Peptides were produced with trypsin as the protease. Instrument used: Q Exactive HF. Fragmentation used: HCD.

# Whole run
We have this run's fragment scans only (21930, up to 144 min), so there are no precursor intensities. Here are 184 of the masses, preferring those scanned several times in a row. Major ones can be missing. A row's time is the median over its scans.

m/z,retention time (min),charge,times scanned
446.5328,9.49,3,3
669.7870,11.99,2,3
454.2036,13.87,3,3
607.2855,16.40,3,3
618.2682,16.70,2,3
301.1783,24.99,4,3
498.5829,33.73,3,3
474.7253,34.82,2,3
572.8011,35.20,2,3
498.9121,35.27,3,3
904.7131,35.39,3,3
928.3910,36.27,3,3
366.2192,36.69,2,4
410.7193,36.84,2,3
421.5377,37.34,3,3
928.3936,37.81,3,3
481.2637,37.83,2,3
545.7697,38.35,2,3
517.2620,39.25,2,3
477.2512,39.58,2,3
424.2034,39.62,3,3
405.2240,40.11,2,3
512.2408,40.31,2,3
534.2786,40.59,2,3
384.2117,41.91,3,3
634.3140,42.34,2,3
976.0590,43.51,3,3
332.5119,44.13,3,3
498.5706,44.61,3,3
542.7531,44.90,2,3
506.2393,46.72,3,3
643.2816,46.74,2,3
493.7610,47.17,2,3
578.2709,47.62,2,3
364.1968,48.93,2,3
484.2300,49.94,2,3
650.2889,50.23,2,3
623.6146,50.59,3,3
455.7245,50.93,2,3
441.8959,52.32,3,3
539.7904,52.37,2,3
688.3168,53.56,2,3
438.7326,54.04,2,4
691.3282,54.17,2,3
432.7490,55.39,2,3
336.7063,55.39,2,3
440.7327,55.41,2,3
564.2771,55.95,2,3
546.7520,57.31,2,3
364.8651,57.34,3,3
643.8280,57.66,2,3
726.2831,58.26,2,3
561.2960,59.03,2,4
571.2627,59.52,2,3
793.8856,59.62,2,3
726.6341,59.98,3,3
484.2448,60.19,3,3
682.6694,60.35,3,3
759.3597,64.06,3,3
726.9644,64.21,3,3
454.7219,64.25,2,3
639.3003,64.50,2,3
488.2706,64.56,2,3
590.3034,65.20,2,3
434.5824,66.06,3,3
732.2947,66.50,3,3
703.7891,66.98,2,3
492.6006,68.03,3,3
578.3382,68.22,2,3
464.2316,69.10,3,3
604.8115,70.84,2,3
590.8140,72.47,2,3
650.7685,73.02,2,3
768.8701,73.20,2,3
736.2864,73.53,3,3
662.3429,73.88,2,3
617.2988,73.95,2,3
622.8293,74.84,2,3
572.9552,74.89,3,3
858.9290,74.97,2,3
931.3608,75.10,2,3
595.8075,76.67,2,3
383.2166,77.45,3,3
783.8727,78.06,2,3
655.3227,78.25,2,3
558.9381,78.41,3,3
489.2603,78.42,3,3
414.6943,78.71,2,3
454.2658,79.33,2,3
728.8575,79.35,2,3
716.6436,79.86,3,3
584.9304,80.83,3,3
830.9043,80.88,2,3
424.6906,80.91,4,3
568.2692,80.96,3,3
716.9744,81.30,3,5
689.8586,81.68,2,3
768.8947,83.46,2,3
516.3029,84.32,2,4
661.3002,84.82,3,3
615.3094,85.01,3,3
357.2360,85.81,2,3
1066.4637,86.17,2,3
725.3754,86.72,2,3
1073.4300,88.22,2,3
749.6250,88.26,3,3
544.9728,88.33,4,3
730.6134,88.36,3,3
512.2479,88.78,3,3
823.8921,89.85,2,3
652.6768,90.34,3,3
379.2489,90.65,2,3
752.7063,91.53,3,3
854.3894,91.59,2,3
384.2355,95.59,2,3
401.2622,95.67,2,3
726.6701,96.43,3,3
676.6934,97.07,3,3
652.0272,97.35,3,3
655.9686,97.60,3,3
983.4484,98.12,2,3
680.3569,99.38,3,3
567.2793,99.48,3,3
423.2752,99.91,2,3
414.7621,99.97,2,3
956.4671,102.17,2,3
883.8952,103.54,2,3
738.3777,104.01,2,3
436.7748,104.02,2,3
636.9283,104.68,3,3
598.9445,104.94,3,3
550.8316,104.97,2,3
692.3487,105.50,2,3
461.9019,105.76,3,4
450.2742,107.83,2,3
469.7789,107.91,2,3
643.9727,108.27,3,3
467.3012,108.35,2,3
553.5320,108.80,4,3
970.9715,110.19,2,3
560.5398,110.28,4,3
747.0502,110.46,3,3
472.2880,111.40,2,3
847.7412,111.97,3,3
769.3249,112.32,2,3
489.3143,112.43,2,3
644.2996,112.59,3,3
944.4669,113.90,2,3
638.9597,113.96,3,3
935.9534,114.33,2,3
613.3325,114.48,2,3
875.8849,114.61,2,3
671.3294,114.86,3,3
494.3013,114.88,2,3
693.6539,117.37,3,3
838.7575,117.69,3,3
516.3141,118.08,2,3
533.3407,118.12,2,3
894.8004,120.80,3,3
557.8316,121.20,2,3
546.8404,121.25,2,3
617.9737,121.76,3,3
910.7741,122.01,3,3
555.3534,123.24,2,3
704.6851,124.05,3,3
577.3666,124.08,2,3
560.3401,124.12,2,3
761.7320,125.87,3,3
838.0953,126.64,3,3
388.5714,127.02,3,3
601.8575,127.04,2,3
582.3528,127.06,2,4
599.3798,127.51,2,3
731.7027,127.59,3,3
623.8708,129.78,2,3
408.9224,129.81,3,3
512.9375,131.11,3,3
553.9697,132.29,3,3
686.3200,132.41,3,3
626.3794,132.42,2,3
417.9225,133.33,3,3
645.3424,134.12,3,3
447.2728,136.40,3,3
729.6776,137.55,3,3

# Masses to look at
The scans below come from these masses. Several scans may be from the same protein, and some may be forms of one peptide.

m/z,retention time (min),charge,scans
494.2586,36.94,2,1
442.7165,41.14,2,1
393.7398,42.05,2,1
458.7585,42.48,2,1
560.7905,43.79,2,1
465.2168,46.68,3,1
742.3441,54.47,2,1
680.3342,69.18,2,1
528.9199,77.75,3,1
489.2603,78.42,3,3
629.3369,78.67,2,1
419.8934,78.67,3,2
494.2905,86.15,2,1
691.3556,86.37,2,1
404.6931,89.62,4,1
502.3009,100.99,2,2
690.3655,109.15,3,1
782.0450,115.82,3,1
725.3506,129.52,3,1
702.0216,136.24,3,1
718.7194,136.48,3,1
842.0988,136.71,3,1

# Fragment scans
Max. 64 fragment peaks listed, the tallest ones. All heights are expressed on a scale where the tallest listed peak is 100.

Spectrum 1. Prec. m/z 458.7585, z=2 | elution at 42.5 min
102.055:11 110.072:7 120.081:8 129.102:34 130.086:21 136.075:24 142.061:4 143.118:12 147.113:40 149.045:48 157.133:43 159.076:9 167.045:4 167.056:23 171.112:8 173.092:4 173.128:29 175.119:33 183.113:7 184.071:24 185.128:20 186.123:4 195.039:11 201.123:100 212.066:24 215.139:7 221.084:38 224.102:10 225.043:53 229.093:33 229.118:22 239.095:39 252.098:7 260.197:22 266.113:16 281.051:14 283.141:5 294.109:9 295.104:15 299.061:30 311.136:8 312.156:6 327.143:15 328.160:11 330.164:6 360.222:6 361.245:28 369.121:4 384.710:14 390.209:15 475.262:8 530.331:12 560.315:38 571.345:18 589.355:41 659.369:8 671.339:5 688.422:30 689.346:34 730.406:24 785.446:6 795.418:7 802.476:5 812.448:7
Explained peaks:
y(1) 147.113
y(2) 260.197
y(3) 361.245
y(5) 589.355
y(6) 688.422
b(2) 229.093
b(3) 328.160
y(1)-H2O 129.102
y(1)-NH3 130.086
y(5)-H2O 571.345
y(7)-NH3 785.446
b(2)-NH3 212.066
b(3)-NH3 311.136
internal-EVT-H2O 312.156
internal-EVT 330.164
imm E 102.055
Call: NNVEVTLK
Assignment confidence: very high

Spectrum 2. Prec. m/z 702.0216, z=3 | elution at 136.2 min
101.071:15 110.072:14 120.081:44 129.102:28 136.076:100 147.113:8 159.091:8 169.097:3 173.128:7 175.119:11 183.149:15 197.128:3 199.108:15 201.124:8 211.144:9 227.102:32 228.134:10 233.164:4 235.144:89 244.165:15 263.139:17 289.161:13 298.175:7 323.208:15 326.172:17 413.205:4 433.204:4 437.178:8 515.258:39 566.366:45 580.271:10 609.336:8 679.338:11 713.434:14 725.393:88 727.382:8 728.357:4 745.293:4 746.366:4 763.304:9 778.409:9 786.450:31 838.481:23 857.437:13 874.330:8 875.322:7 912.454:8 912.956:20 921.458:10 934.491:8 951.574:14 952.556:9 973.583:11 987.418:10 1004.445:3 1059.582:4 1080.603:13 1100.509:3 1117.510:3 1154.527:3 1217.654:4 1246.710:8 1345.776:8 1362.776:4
Explained peaks:
y(1) 175.119
y(2) 289.161
y(4) 515.258
y(6) 725.393
y(7) 838.481
y(9) 1080.603
y(10) 1217.654
y(10)++ 609.336
y(14)++ 857.437
y(15)++ 921.458
b(2) 263.139
y(15)-H2O++ 912.454
y(15)-NH3++ 912.956
a(2) 235.144
internal-LP-CO 183.149
internal-PE-CO 199.108
internal-LP 211.144
internal-PE 227.102
internal-VQ 228.134
imm Q 101.071
imm H 110.072
imm F 120.081
imm Y 136.076
Call: YVQFDSFHEILPLPENR
Assignment confidence: very high

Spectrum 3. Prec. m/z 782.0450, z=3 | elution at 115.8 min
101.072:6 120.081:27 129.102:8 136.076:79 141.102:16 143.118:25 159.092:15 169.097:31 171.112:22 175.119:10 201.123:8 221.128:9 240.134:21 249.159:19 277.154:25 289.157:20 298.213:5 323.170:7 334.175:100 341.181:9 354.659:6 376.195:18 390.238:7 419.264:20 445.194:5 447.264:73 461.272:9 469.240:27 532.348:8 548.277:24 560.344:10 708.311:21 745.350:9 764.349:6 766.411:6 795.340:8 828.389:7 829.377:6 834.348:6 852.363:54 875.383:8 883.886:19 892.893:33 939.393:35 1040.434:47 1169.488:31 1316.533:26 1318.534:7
Explained peaks:
y(1) 175.119
y(2) 289.157
y(3) 376.195
y(5) 548.277
y(6) 708.311
y(6)++ 354.659
y(7) 795.340
y(8) 852.363
y(9) 939.393
y(10) 1040.434
y(11) 1169.488
y(12) 1316.533
y(17)++ 892.893
b(2) 171.112
b(3) 334.175
b(4) 447.264
b(5) 560.344
y(8)-H2O 834.348
y(17)-H2O++ 883.886
a(2) 143.118
a(4) 419.264
a(5) 532.348
internal-PA-CO 141.102
internal-PA 169.097
internal-PAA 240.134
internal-YL-CO 249.159
internal-YL 277.154
internal-PAAT 341.181
internal-YLL 390.238
internal-PAATQ 469.240
imm Q 101.072
imm F 120.081
imm Y 136.076
Call: AVYLLPAATQFETSGSC[Carbamidomethyl]TASNR
Assignment confidence: very high

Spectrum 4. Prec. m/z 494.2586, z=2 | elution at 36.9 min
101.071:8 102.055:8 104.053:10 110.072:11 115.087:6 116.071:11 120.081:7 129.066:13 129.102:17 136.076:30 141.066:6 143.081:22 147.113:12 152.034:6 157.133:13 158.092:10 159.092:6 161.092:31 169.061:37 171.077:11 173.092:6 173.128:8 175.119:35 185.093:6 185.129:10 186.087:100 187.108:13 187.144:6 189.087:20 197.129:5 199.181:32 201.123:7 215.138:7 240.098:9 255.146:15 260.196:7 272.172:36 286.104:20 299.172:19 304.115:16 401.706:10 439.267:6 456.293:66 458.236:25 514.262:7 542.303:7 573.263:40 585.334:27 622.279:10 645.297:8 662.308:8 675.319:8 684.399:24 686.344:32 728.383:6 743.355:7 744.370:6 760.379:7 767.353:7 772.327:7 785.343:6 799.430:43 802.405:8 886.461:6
Explained peaks:
y(1) 175.119
y(2) 272.172
y(4) 458.236
y(5) 573.263
y(6) 686.344
y(8) 886.461
b(2) 215.138
y(1)-NH3 158.092
y(2)-NH3 255.146
b(2)-H2O 197.129
a(2) 187.144
imm E 102.055
Call: TLSLDEGPR
Assignment confidence: very high

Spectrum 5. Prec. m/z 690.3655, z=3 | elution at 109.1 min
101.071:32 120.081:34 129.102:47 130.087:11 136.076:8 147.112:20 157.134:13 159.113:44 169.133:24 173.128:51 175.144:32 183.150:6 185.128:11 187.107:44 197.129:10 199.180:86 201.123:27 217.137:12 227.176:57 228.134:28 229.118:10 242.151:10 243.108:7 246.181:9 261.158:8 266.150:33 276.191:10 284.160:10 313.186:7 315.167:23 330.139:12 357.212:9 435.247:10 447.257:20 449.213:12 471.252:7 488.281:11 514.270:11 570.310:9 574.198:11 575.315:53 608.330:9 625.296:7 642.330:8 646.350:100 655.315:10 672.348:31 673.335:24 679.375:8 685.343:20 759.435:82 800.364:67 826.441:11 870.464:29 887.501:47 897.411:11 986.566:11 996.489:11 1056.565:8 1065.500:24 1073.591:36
Explained peaks:
y(1) 147.112
y(2) 246.181
y(4) 488.281
y(5) 575.315
y(6) 646.350
y(7) 759.435
y(8) 887.501
y(9) 986.566
y(10) 1073.591
b(2) 227.176
b(4) 471.252
b(5) 570.310
b(6) 685.343
b(7) 800.364
b(8) 897.411
b(9) 996.489
y(1)-H2O 129.102
y(1)-NH3 130.087
y(3)-NH3 357.212
y(6)-NH3++ 315.167
y(8)-NH3 870.464
y(8)-H2O++ 435.247
y(10)-NH3 1056.565
b(10)-H2O 1065.500
a(2) 199.180
internal-LA-CO 157.134
internal-VS-CO 159.113
internal-PV-CO 169.133
internal-LA 185.128
internal-VS 187.107
internal-PV 197.129
internal-VQ 228.134
internal-QL 242.151
internal-NQ 243.108
internal-PVS-H2O 266.150
internal-PVS 284.160
internal-QLA 313.186
internal-SNQ 330.139
imm Q 101.071
Call: LLEDVDDPVSVQLASNQVK
Assignment confidence: very high

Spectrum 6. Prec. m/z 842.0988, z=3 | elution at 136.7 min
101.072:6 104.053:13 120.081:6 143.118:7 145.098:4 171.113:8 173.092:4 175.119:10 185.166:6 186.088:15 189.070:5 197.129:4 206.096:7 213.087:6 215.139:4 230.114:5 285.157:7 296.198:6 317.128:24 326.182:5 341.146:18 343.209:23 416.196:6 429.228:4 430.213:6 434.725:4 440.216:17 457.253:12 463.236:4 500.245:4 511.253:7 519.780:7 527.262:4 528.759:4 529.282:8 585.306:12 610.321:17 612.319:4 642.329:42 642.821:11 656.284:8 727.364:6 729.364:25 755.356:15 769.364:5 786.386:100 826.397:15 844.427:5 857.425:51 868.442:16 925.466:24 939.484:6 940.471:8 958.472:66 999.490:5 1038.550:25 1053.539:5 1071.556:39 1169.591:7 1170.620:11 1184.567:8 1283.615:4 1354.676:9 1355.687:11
Explained peaks:
y(1) 175.119
y(3) 343.209
y(4) 457.253
y(5) 585.306
y(6) 642.329
y(7) 729.364
y(8) 786.386
y(9) 857.425
y(10) 958.472
y(11) 1071.556
y(12) 1170.620
b(2) 171.113
b(5) 511.253
b(6) 610.321
b(8) 826.397
b(9) 925.466
b(10) 1038.550
b(11) 1169.591
b(13) 1354.676
y(3)-NH3 326.182
y(8)-NH3 769.364
y(10)-H2O 940.471
y(11)-H2O 1053.539
a(2) 143.118
internal-TA-CO 145.098
internal-TA 173.092
internal-GQ 186.088
internal-MG 189.070
internal-LT-H2O 197.129
internal-PD 213.087
internal-LT 215.139
internal-TAG 230.114
internal-GQV 285.157
internal-MGQ 317.128
internal-PDQ 341.146
internal-MGQV 416.196
internal-IMGQ 430.213
internal-PDQV 440.216
imm Q 101.072
imm M 104.053
b(13) M+1 1355.687
Call: VAPDQVSEVIMGQVLTAGSGQNPAR
Assignment confidence: very high

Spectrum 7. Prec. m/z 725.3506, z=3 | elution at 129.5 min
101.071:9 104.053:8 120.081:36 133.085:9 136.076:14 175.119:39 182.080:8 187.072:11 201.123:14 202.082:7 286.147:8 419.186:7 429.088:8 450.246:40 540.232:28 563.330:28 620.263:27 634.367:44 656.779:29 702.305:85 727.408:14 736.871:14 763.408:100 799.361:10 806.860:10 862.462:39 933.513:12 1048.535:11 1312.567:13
Explained peaks:
y(1) 175.119
y(3) 450.246
y(4) 563.330
y(5) 634.367
y(6) 763.408
y(8) 933.513
y(9) 1048.535
y(13)++ 736.871
b(3) 419.186
b(6) 702.305
b(7) 799.361
b(12) 1312.567
b(12)++ 656.779
y(2)-NH3 286.147
internal-GE 187.072
internal-PPTED 540.232
imm Q 101.071
imm M 104.053
imm F 120.081
Call: MMRPGEPPTEDAVEALFQR
Assignment confidence: very high

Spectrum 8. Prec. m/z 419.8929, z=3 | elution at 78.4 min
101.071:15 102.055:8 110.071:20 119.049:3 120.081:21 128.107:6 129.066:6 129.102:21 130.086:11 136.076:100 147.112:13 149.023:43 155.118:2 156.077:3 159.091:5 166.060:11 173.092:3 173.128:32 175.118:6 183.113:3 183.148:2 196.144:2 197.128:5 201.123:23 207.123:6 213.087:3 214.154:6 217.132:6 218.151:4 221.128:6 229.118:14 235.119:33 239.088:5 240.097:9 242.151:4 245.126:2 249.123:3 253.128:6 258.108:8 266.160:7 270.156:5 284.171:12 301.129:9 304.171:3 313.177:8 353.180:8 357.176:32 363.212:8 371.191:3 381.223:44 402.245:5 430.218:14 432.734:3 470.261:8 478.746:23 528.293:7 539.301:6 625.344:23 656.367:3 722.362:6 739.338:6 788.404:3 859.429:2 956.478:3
Explained peaks:
y(1) 147.112
y(2) 284.171
y(3) 381.223
y(4) 528.293
y(5) 625.344
y(5)++ 313.177
y(6) 788.404
b(2) 229.118
b(3) 357.176
b(4) 470.261
y(1)-H2O 129.102
y(1)-NH3 130.086
y(2)-H2O 266.160
y(3)-H2O 363.212
b(7)-H2O 859.429
b(8)-H2O 956.478
a(2) 201.123
internal-PH-CO 207.123
internal-QL-CO 214.154
internal-PF-CO 217.132
internal-PH 235.119
internal-EQ-H2O 240.097
internal-QL 242.151
internal-PF 245.126
internal-EQ 258.108
internal-EQL-H2O 353.180
internal-EQL 371.191
imm Q 101.071
imm E 102.055
imm H 110.071
imm F 120.081
imm Y 136.076
Call: VEQLYPFPHK
Assignment confidence: very high

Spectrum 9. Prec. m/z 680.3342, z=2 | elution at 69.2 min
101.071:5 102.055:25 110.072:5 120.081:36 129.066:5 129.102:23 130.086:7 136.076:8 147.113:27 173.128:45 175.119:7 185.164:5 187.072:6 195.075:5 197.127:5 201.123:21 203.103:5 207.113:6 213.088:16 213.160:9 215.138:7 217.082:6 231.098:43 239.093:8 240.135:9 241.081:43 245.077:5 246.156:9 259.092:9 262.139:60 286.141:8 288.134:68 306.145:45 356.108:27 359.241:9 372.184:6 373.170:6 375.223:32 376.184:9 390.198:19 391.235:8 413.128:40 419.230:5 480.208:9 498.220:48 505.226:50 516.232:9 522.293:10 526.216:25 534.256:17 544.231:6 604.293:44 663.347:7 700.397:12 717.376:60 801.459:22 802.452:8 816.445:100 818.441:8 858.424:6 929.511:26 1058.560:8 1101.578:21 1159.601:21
Explained peaks:
y(1) 147.113
y(2) 262.139
y(3) 390.198
y(4) 505.226
y(5) 604.293
y(6) 717.376
y(7) 816.445
y(10) 1101.578
b(2) 259.092
y(1)-H2O 129.102
y(1)-NH3 130.086
y(3)-H2O 372.184
y(3)-NH3 373.170
b(2)-H2O 241.081
b(3)-H2O 356.108
b(4)-H2O 413.128
b(5)-H2O 526.216
a(1) 102.055
a(2) 231.098
internal-IV-CO 185.164
internal-IV 213.160
internal-ED-CO 217.082
internal-ED 245.077
internal-DGI 286.141
imm Q 101.071
Call: EEDGIVLVDQDK
Assignment confidence: very high

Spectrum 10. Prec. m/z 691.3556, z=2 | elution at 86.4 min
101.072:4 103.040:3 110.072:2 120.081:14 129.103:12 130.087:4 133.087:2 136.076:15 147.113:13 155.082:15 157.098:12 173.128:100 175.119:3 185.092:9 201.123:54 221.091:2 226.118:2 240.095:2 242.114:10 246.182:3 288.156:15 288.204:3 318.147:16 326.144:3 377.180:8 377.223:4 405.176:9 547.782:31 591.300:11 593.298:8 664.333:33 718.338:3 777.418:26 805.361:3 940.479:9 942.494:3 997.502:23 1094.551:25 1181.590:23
Explained peaks:
y(1) 147.113
y(2) 246.182
y(3) 377.223
y(5) 593.298
y(6) 664.333
y(7) 777.418
y(8) 940.479
y(9) 997.502
y(10) 1094.551
y(10)++ 547.782
y(11) 1181.590
y(11)++ 591.300
b(2) 201.123
b(3) 288.156
y(1)-H2O 129.103
y(1)-NH3 130.087
a(2) 173.128
internal-PG 155.082
internal-SP-CO 157.098
internal-SP 185.092
internal-GY 221.091
internal-SPG 242.114
internal-PGY 318.147
internal-SPGY 405.176
imm Y 136.076
Call: TVSPGYIATDMVK
Assignment confidence: very high

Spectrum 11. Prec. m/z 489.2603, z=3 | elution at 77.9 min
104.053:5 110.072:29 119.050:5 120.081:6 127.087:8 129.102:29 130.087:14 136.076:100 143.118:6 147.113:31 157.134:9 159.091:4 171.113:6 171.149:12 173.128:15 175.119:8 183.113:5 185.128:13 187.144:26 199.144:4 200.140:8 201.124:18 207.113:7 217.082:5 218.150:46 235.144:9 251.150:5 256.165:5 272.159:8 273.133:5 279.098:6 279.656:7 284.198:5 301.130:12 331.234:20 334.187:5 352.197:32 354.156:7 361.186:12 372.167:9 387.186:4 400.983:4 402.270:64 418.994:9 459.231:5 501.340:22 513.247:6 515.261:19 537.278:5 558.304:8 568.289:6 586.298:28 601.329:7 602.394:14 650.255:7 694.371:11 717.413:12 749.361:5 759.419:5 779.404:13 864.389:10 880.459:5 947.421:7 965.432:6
Explained peaks:
y(1) 147.113
y(2) 218.150
y(3) 331.234
y(4) 402.270
y(5) 501.340
y(7) 717.413
b(3) 352.197
b(4) 515.261
b(5) 586.298
b(6) 749.361
b(7) 864.389
b(8) 965.432
y(1)-H2O 129.102
y(1)-NH3 130.087
y(2)-H2O 200.140
y(2)-NH3 201.124
b(3)-H2O 334.187
b(5)-H2O 568.289
b(8)-H2O 947.421
a(2) 187.144
a(5) 558.304
internal-VA-CO 143.118
internal-AL-CO 157.134
internal-VA 171.113
internal-AL 185.128
internal-DT 217.082
internal-IH 251.150
internal-ALA 256.165
internal-TVA 272.159
internal-HY-CO 273.133
internal-YD 279.098
internal-VAL 284.198
internal-HY 301.130
internal-HYA 372.167
internal-DTVA 387.186
imm H 110.072
imm Y 136.076
Call: TIHYAYDTVALAK
Assignment confidence: very high

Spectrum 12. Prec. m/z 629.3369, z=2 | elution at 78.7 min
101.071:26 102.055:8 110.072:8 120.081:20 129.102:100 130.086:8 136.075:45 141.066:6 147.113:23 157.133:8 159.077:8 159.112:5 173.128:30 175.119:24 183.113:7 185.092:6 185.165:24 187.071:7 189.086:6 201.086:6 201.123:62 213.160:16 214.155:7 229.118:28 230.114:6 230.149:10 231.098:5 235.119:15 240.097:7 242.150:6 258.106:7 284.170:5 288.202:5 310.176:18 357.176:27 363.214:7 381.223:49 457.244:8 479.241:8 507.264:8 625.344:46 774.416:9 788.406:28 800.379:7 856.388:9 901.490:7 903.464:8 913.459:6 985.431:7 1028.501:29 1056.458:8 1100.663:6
Same neutral mass as scan 8, in a different charge state and at about the same time. Shared peaks include that scan's b(2), b(3), y(1), y(2), y(3), y(5) and y(6).
Explained peaks:
y(1) 147.113
y(2) 284.170
y(3) 381.223
y(5) 625.344
y(6) 788.406
y(7) 901.490
b(2) 229.118
b(3) 357.176
y(1)-H2O 129.102
y(1)-NH3 130.086
y(3)-H2O 363.214
a(2) 201.123
internal-QL-CO 214.155
internal-EQ-CO 230.114
internal-PH 235.119
internal-EQ-H2O 240.097
internal-QL 242.150
internal-EQ 258.106
internal-PFPH 479.241
imm Q 101.071
imm E 102.055
imm H 110.072
imm F 120.081
imm Y 136.075
Call: VEQLYPFPHK
Assignment confidence: very high

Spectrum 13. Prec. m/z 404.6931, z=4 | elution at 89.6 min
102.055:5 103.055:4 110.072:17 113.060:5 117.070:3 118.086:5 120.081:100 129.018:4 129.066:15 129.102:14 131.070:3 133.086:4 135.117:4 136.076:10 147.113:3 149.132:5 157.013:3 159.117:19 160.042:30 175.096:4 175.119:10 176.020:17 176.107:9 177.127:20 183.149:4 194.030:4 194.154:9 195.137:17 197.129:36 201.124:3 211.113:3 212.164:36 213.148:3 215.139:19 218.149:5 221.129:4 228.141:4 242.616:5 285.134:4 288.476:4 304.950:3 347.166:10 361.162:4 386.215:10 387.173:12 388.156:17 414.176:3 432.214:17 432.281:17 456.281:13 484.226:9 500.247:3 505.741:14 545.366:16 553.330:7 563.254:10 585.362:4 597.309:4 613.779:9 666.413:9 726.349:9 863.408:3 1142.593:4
Explained peaks:
y(1) 175.119
y(3) 347.166
y(4) 484.226
y(4)++ 242.616
y(5) 597.309
y(6) 726.349
y(7) 863.408
y(7)++ 432.214
y(7)+++ 288.476
y(8)++ 505.741
y(9)++ 563.254
y(10)++ 613.779
a(1) 102.055
a(2) 215.139
internal-FHE 414.176
imm H 110.072
imm F 120.081
Call: EIFTDFHELHGDR
Assignment confidence: very high

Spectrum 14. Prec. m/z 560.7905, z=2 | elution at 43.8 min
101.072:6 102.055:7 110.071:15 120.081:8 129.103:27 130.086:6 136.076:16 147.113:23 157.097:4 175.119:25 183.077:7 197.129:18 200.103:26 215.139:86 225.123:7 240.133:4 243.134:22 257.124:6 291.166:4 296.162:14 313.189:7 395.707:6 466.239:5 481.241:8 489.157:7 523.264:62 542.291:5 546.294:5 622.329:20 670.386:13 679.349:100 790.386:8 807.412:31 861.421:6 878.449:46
Explained peaks:
y(1) 175.119
y(4) 466.239
y(5) 523.264
y(6) 622.329
y(7) 679.349
y(8) 807.412
y(9) 878.449
b(2) 243.134
y(8)-NH3 790.386
y(9)-NH3 861.421
b(2)-H2O 225.123
b(3)-H2O 296.162
b(5)-H2O 481.241
a(1) 102.055
a(2) 215.139
internal-GV-CO 129.103
internal-GV 157.097
internal-AQ 200.103
internal-AQG 257.124
internal-IAQ 313.189
imm Q 101.072
imm Y 136.076
Call: EIAQGVGGYAR
Assignment confidence: very high

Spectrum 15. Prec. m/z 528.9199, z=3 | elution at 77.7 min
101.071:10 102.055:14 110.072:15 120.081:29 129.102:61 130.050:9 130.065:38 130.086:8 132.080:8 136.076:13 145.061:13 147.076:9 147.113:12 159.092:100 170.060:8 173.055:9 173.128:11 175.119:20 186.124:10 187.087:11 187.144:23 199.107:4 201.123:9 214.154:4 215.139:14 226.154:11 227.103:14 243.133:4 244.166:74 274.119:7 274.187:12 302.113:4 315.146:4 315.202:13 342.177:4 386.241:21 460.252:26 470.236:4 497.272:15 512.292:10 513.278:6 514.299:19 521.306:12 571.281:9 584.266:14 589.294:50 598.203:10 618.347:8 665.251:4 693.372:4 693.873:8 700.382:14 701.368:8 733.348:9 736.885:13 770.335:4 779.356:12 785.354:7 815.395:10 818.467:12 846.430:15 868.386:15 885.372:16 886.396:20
Explained peaks:
y(1) 147.113
y(2) 244.166
y(3) 315.202
y(4) 386.241
y(5) 514.299
y(6) 700.382
y(7) 815.395
b(2) 173.055
b(6) 584.266
b(8) 885.372
y(1)-H2O 129.102
y(1)-NH3 130.086
y(2)-H2O 226.154
y(5)-NH3 497.272
y(6)-NH3++ 342.177
a(2) 145.061
imm Q 101.071
imm E 102.055
imm W 159.092
Call: DGGKPEWDWQAAPK
Assignment confidence: very high

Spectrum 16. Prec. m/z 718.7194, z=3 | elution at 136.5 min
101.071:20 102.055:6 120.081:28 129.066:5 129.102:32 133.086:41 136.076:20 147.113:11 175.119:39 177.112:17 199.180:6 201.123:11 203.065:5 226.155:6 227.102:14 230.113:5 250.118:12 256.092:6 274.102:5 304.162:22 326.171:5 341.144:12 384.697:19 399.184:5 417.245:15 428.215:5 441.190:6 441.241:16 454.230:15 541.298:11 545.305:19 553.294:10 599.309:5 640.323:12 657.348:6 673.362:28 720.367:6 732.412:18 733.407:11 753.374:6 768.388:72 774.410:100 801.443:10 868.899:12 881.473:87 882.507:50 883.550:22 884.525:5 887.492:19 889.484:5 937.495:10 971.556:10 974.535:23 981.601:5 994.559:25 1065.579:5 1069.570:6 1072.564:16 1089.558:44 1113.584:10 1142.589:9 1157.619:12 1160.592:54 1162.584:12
Explained peaks:
y(1) 175.119
y(2) 304.162
y(3) 417.245
y(4) 545.305
y(5) 673.362
y(6) 774.410
y(7) 887.492
y(8) 974.535
y(9) 1089.558
y(10) 1160.592
b(2) 226.155
b(6) 640.323
b(7) 768.388
b(7)++ 384.697
b(8) 881.473
b(8)++ 441.241
b(9) 994.559
y(10)-H2O 1142.589
internal-SI 201.123
internal-DS 203.065
internal-PE 227.102
internal-TQ 230.113
internal-ADS-H2O 256.092
internal-ADS 274.102
internal-PEV 326.171
internal-DAQL 428.215
imm Q 101.071
imm E 102.055
Call: KPEVDAQLIADSITQQLER
Assignment confidence: very high

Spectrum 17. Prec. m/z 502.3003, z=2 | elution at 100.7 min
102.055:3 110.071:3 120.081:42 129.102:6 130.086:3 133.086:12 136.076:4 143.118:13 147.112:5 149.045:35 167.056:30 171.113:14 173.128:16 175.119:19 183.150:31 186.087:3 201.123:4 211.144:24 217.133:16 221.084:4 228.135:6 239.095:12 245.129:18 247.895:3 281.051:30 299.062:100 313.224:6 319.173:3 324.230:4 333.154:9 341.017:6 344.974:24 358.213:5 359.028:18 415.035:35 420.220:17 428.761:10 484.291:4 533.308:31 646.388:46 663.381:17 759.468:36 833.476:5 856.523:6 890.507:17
Explained peaks:
y(1) 175.119
y(3) 319.173
y(4) 420.220
y(5) 533.308
y(6) 646.388
y(7) 759.468
y(8) 856.523
y(8)++ 428.761
b(2) 245.129
b(3) 358.213
a(2) 217.133
internal-PII 324.230
imm F 120.081
Call: FPIILTSGR
Assignment confidence: very high

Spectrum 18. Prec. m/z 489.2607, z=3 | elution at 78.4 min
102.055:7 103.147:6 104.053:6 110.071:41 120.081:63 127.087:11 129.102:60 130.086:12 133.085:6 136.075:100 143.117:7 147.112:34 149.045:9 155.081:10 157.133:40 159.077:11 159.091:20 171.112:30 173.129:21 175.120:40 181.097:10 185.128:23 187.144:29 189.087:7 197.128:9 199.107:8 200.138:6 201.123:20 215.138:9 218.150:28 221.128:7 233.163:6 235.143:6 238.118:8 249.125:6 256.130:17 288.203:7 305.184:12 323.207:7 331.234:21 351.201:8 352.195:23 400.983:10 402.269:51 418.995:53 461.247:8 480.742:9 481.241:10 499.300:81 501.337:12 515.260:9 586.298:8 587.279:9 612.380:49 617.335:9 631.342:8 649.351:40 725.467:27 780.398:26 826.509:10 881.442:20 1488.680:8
Same precursor as scan 11. The peaks in common include scan 11's b(3), b(4), b(5), y(1), y(2), y(3), y(4) and y(5).
Explained peaks:
y(1) 147.112
y(2) 218.150
y(3) 331.234
y(4) 402.269
y(5) 501.337
b(2) 215.138
b(3) 352.195
b(4) 515.260
b(5) 586.298
y(1)-H2O 129.102
y(1)-NH3 130.086
y(2)-H2O 200.138
y(2)-NH3 201.123
b(2)-H2O 197.128
b(4)-H2O++ 249.125
a(2) 187.144
imm H 110.071
imm Y 136.075
Call: TIHYAYDTVALAK
Assignment confidence: very high

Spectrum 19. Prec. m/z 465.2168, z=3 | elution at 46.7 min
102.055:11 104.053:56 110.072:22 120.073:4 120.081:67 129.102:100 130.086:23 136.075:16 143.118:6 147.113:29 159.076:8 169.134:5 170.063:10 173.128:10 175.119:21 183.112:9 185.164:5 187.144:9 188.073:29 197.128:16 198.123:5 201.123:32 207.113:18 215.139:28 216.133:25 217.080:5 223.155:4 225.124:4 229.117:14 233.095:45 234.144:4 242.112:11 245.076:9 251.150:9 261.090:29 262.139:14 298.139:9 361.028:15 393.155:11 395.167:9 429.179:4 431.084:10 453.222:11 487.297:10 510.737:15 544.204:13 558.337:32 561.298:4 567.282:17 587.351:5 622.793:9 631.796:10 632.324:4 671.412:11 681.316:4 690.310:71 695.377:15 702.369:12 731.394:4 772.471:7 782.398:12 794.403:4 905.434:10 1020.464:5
Explained peaks:
y(1) 147.113
y(2) 262.139
y(6) 690.310
y(8) 905.434
y(8)++ 453.222
y(9) 1020.464
y(9)++ 510.737
y(10)++ 567.282
y(11)++ 631.796
b(2) 261.090
y(1)-H2O 129.102
y(1)-NH3 130.086
y(11)-H2O++ 622.793
a(2) 233.095
internal-PEA 298.139
internal-PEAM 429.179
internal-PEAMD 544.204
imm E 102.055
imm M 104.053
Call: MEIDSKPEAMDK
Assignment confidence: very high

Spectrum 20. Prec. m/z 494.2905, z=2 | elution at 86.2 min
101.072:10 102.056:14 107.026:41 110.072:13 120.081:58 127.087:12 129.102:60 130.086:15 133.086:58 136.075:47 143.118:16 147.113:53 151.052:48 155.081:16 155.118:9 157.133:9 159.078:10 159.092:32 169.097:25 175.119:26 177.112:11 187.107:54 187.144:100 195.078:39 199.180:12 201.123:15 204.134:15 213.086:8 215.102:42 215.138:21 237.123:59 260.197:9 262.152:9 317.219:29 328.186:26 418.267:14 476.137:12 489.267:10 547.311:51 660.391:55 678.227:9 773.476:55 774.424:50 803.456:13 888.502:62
Explained peaks:
y(1) 147.113
y(2) 260.197
y(3) 317.219
y(4) 418.267
y(5) 547.311
y(6) 660.391
y(7) 773.476
y(8) 888.502
b(2) 215.102
b(3) 328.186
y(1)-H2O 129.102
y(1)-NH3 130.086
y(4)-NH3++ 201.123
a(2) 187.107
imm E 102.056
Call: VDLLETGIK
Assignment confidence: very high

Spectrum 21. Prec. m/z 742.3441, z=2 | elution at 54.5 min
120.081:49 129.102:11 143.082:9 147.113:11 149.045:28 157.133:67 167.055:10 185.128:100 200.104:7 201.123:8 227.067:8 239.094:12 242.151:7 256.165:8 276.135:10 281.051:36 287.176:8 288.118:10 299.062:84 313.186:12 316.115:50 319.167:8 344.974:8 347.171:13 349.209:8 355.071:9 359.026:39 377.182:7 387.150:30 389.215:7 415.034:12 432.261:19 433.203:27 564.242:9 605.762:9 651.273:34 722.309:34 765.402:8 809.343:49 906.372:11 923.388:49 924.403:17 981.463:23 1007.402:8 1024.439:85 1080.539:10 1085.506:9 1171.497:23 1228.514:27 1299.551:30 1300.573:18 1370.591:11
Explained peaks:
y(1) 147.113
y(4) 433.203
y(5) 564.242
y(6) 651.273
y(7) 722.309
y(8) 809.343
y(9) 923.388
y(10) 1024.439
y(11) 1171.497
y(12) 1228.514
y(13) 1299.551
y(14) 1370.591
b(2) 185.128
b(3) 256.165
b(4) 313.186
y(1)-H2O 129.102
y(9)-NH3 906.372
y(10)-NH3 1007.402
y(12)-H2O++ 605.762
a(2) 157.133
internal-AA 143.082
internal-AAG 200.104
internal-AGF 276.135
internal-AAGF 347.171
internal-AGFT 377.182
imm F 120.081
Call: IAAGFTNSASMNGDK
Assignment confidence: very high

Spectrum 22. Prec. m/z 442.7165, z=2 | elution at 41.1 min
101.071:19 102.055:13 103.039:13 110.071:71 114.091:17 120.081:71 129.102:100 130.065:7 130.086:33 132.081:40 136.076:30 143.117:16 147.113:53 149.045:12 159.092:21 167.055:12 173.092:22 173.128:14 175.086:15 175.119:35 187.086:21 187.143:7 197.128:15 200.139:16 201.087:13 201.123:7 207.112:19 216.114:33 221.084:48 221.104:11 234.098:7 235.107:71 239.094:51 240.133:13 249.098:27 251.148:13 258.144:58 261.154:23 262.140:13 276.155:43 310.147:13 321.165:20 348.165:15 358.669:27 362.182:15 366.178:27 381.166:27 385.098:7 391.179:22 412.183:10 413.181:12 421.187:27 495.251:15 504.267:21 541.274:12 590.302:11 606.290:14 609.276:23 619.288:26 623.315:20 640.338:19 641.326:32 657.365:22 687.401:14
Explained peaks:
y(1) 147.113
y(2) 276.155
y(3) 391.179
y(4) 504.267
y(5) 641.326
y(5)++ 321.165
b(3) 381.166
b(5) 609.276
y(1)-H2O 129.102
y(1)-NH3 130.086
y(2)-H2O 258.144
y(5)-H2O 623.315
a(2) 216.114
internal-HLD 366.178
imm E 102.055
imm H 110.071
imm W 159.092
Call: GWHLDEK
Assignment confidence: very high

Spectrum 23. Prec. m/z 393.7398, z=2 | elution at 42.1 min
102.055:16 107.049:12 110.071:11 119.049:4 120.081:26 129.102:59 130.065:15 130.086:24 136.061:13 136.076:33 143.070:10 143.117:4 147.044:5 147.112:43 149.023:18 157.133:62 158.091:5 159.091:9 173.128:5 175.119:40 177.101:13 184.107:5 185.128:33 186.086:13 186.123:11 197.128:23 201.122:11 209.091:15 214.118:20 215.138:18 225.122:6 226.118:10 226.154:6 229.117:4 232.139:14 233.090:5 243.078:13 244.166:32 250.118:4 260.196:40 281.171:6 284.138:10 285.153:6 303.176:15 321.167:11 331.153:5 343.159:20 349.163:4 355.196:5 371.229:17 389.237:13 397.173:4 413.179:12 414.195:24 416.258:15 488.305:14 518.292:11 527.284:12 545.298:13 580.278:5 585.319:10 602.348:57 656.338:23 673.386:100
Explained peaks:
y(1) 147.112
y(2) 260.196
y(3) 389.237
y(4) 488.305
y(5) 602.348
y(6) 673.386
b(2) 185.128
b(5) 527.284
y(1)-H2O 129.102
y(1)-NH3 130.086
y(3)-H2O 371.229
y(5)-NH3 585.319
a(2) 157.133
internal-ANV 285.153
internal-NVE 343.159
internal-ANVE 414.195
imm E 102.055
Call: IANVEIK
Assignment confidence: very high

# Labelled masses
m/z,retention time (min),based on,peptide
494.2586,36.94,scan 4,TLSLDEGPR
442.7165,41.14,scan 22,GWHLDEK
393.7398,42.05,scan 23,IANVEIK
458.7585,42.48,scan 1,NNVEVTLK
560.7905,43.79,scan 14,EIAQGVGGYAR
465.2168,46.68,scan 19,MEIDSKPEAMDK
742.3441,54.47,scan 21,IAAGFTNSASMNGDK
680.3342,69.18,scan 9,EEDGIVLVDQDK
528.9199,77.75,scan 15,DGGKPEWDWQAAPK
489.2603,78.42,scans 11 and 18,TIHYAYDTVALAK
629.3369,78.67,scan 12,VEQLYPFPHK
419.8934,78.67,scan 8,VEQLYPFPHK
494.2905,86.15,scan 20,VDLLETGIK
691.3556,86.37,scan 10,TVSPGYIATDMVK
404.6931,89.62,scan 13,EIFTDFHELHGDR
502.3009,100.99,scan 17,FPIILTSGR
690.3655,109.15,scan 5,LLEDVDDPVSVQLASNQVK
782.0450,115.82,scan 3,AVYLLPAATQFETSGSC[Carbamidomethyl]TASNR
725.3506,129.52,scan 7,MMRPGEPPTEDAVEALFQR
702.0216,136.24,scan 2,YVQFDSFHEILPLPENR
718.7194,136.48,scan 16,KPEVDAQLIADSITQQLER
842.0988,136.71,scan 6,VAPDQVSEVIMGQVLTAGSGQNPAR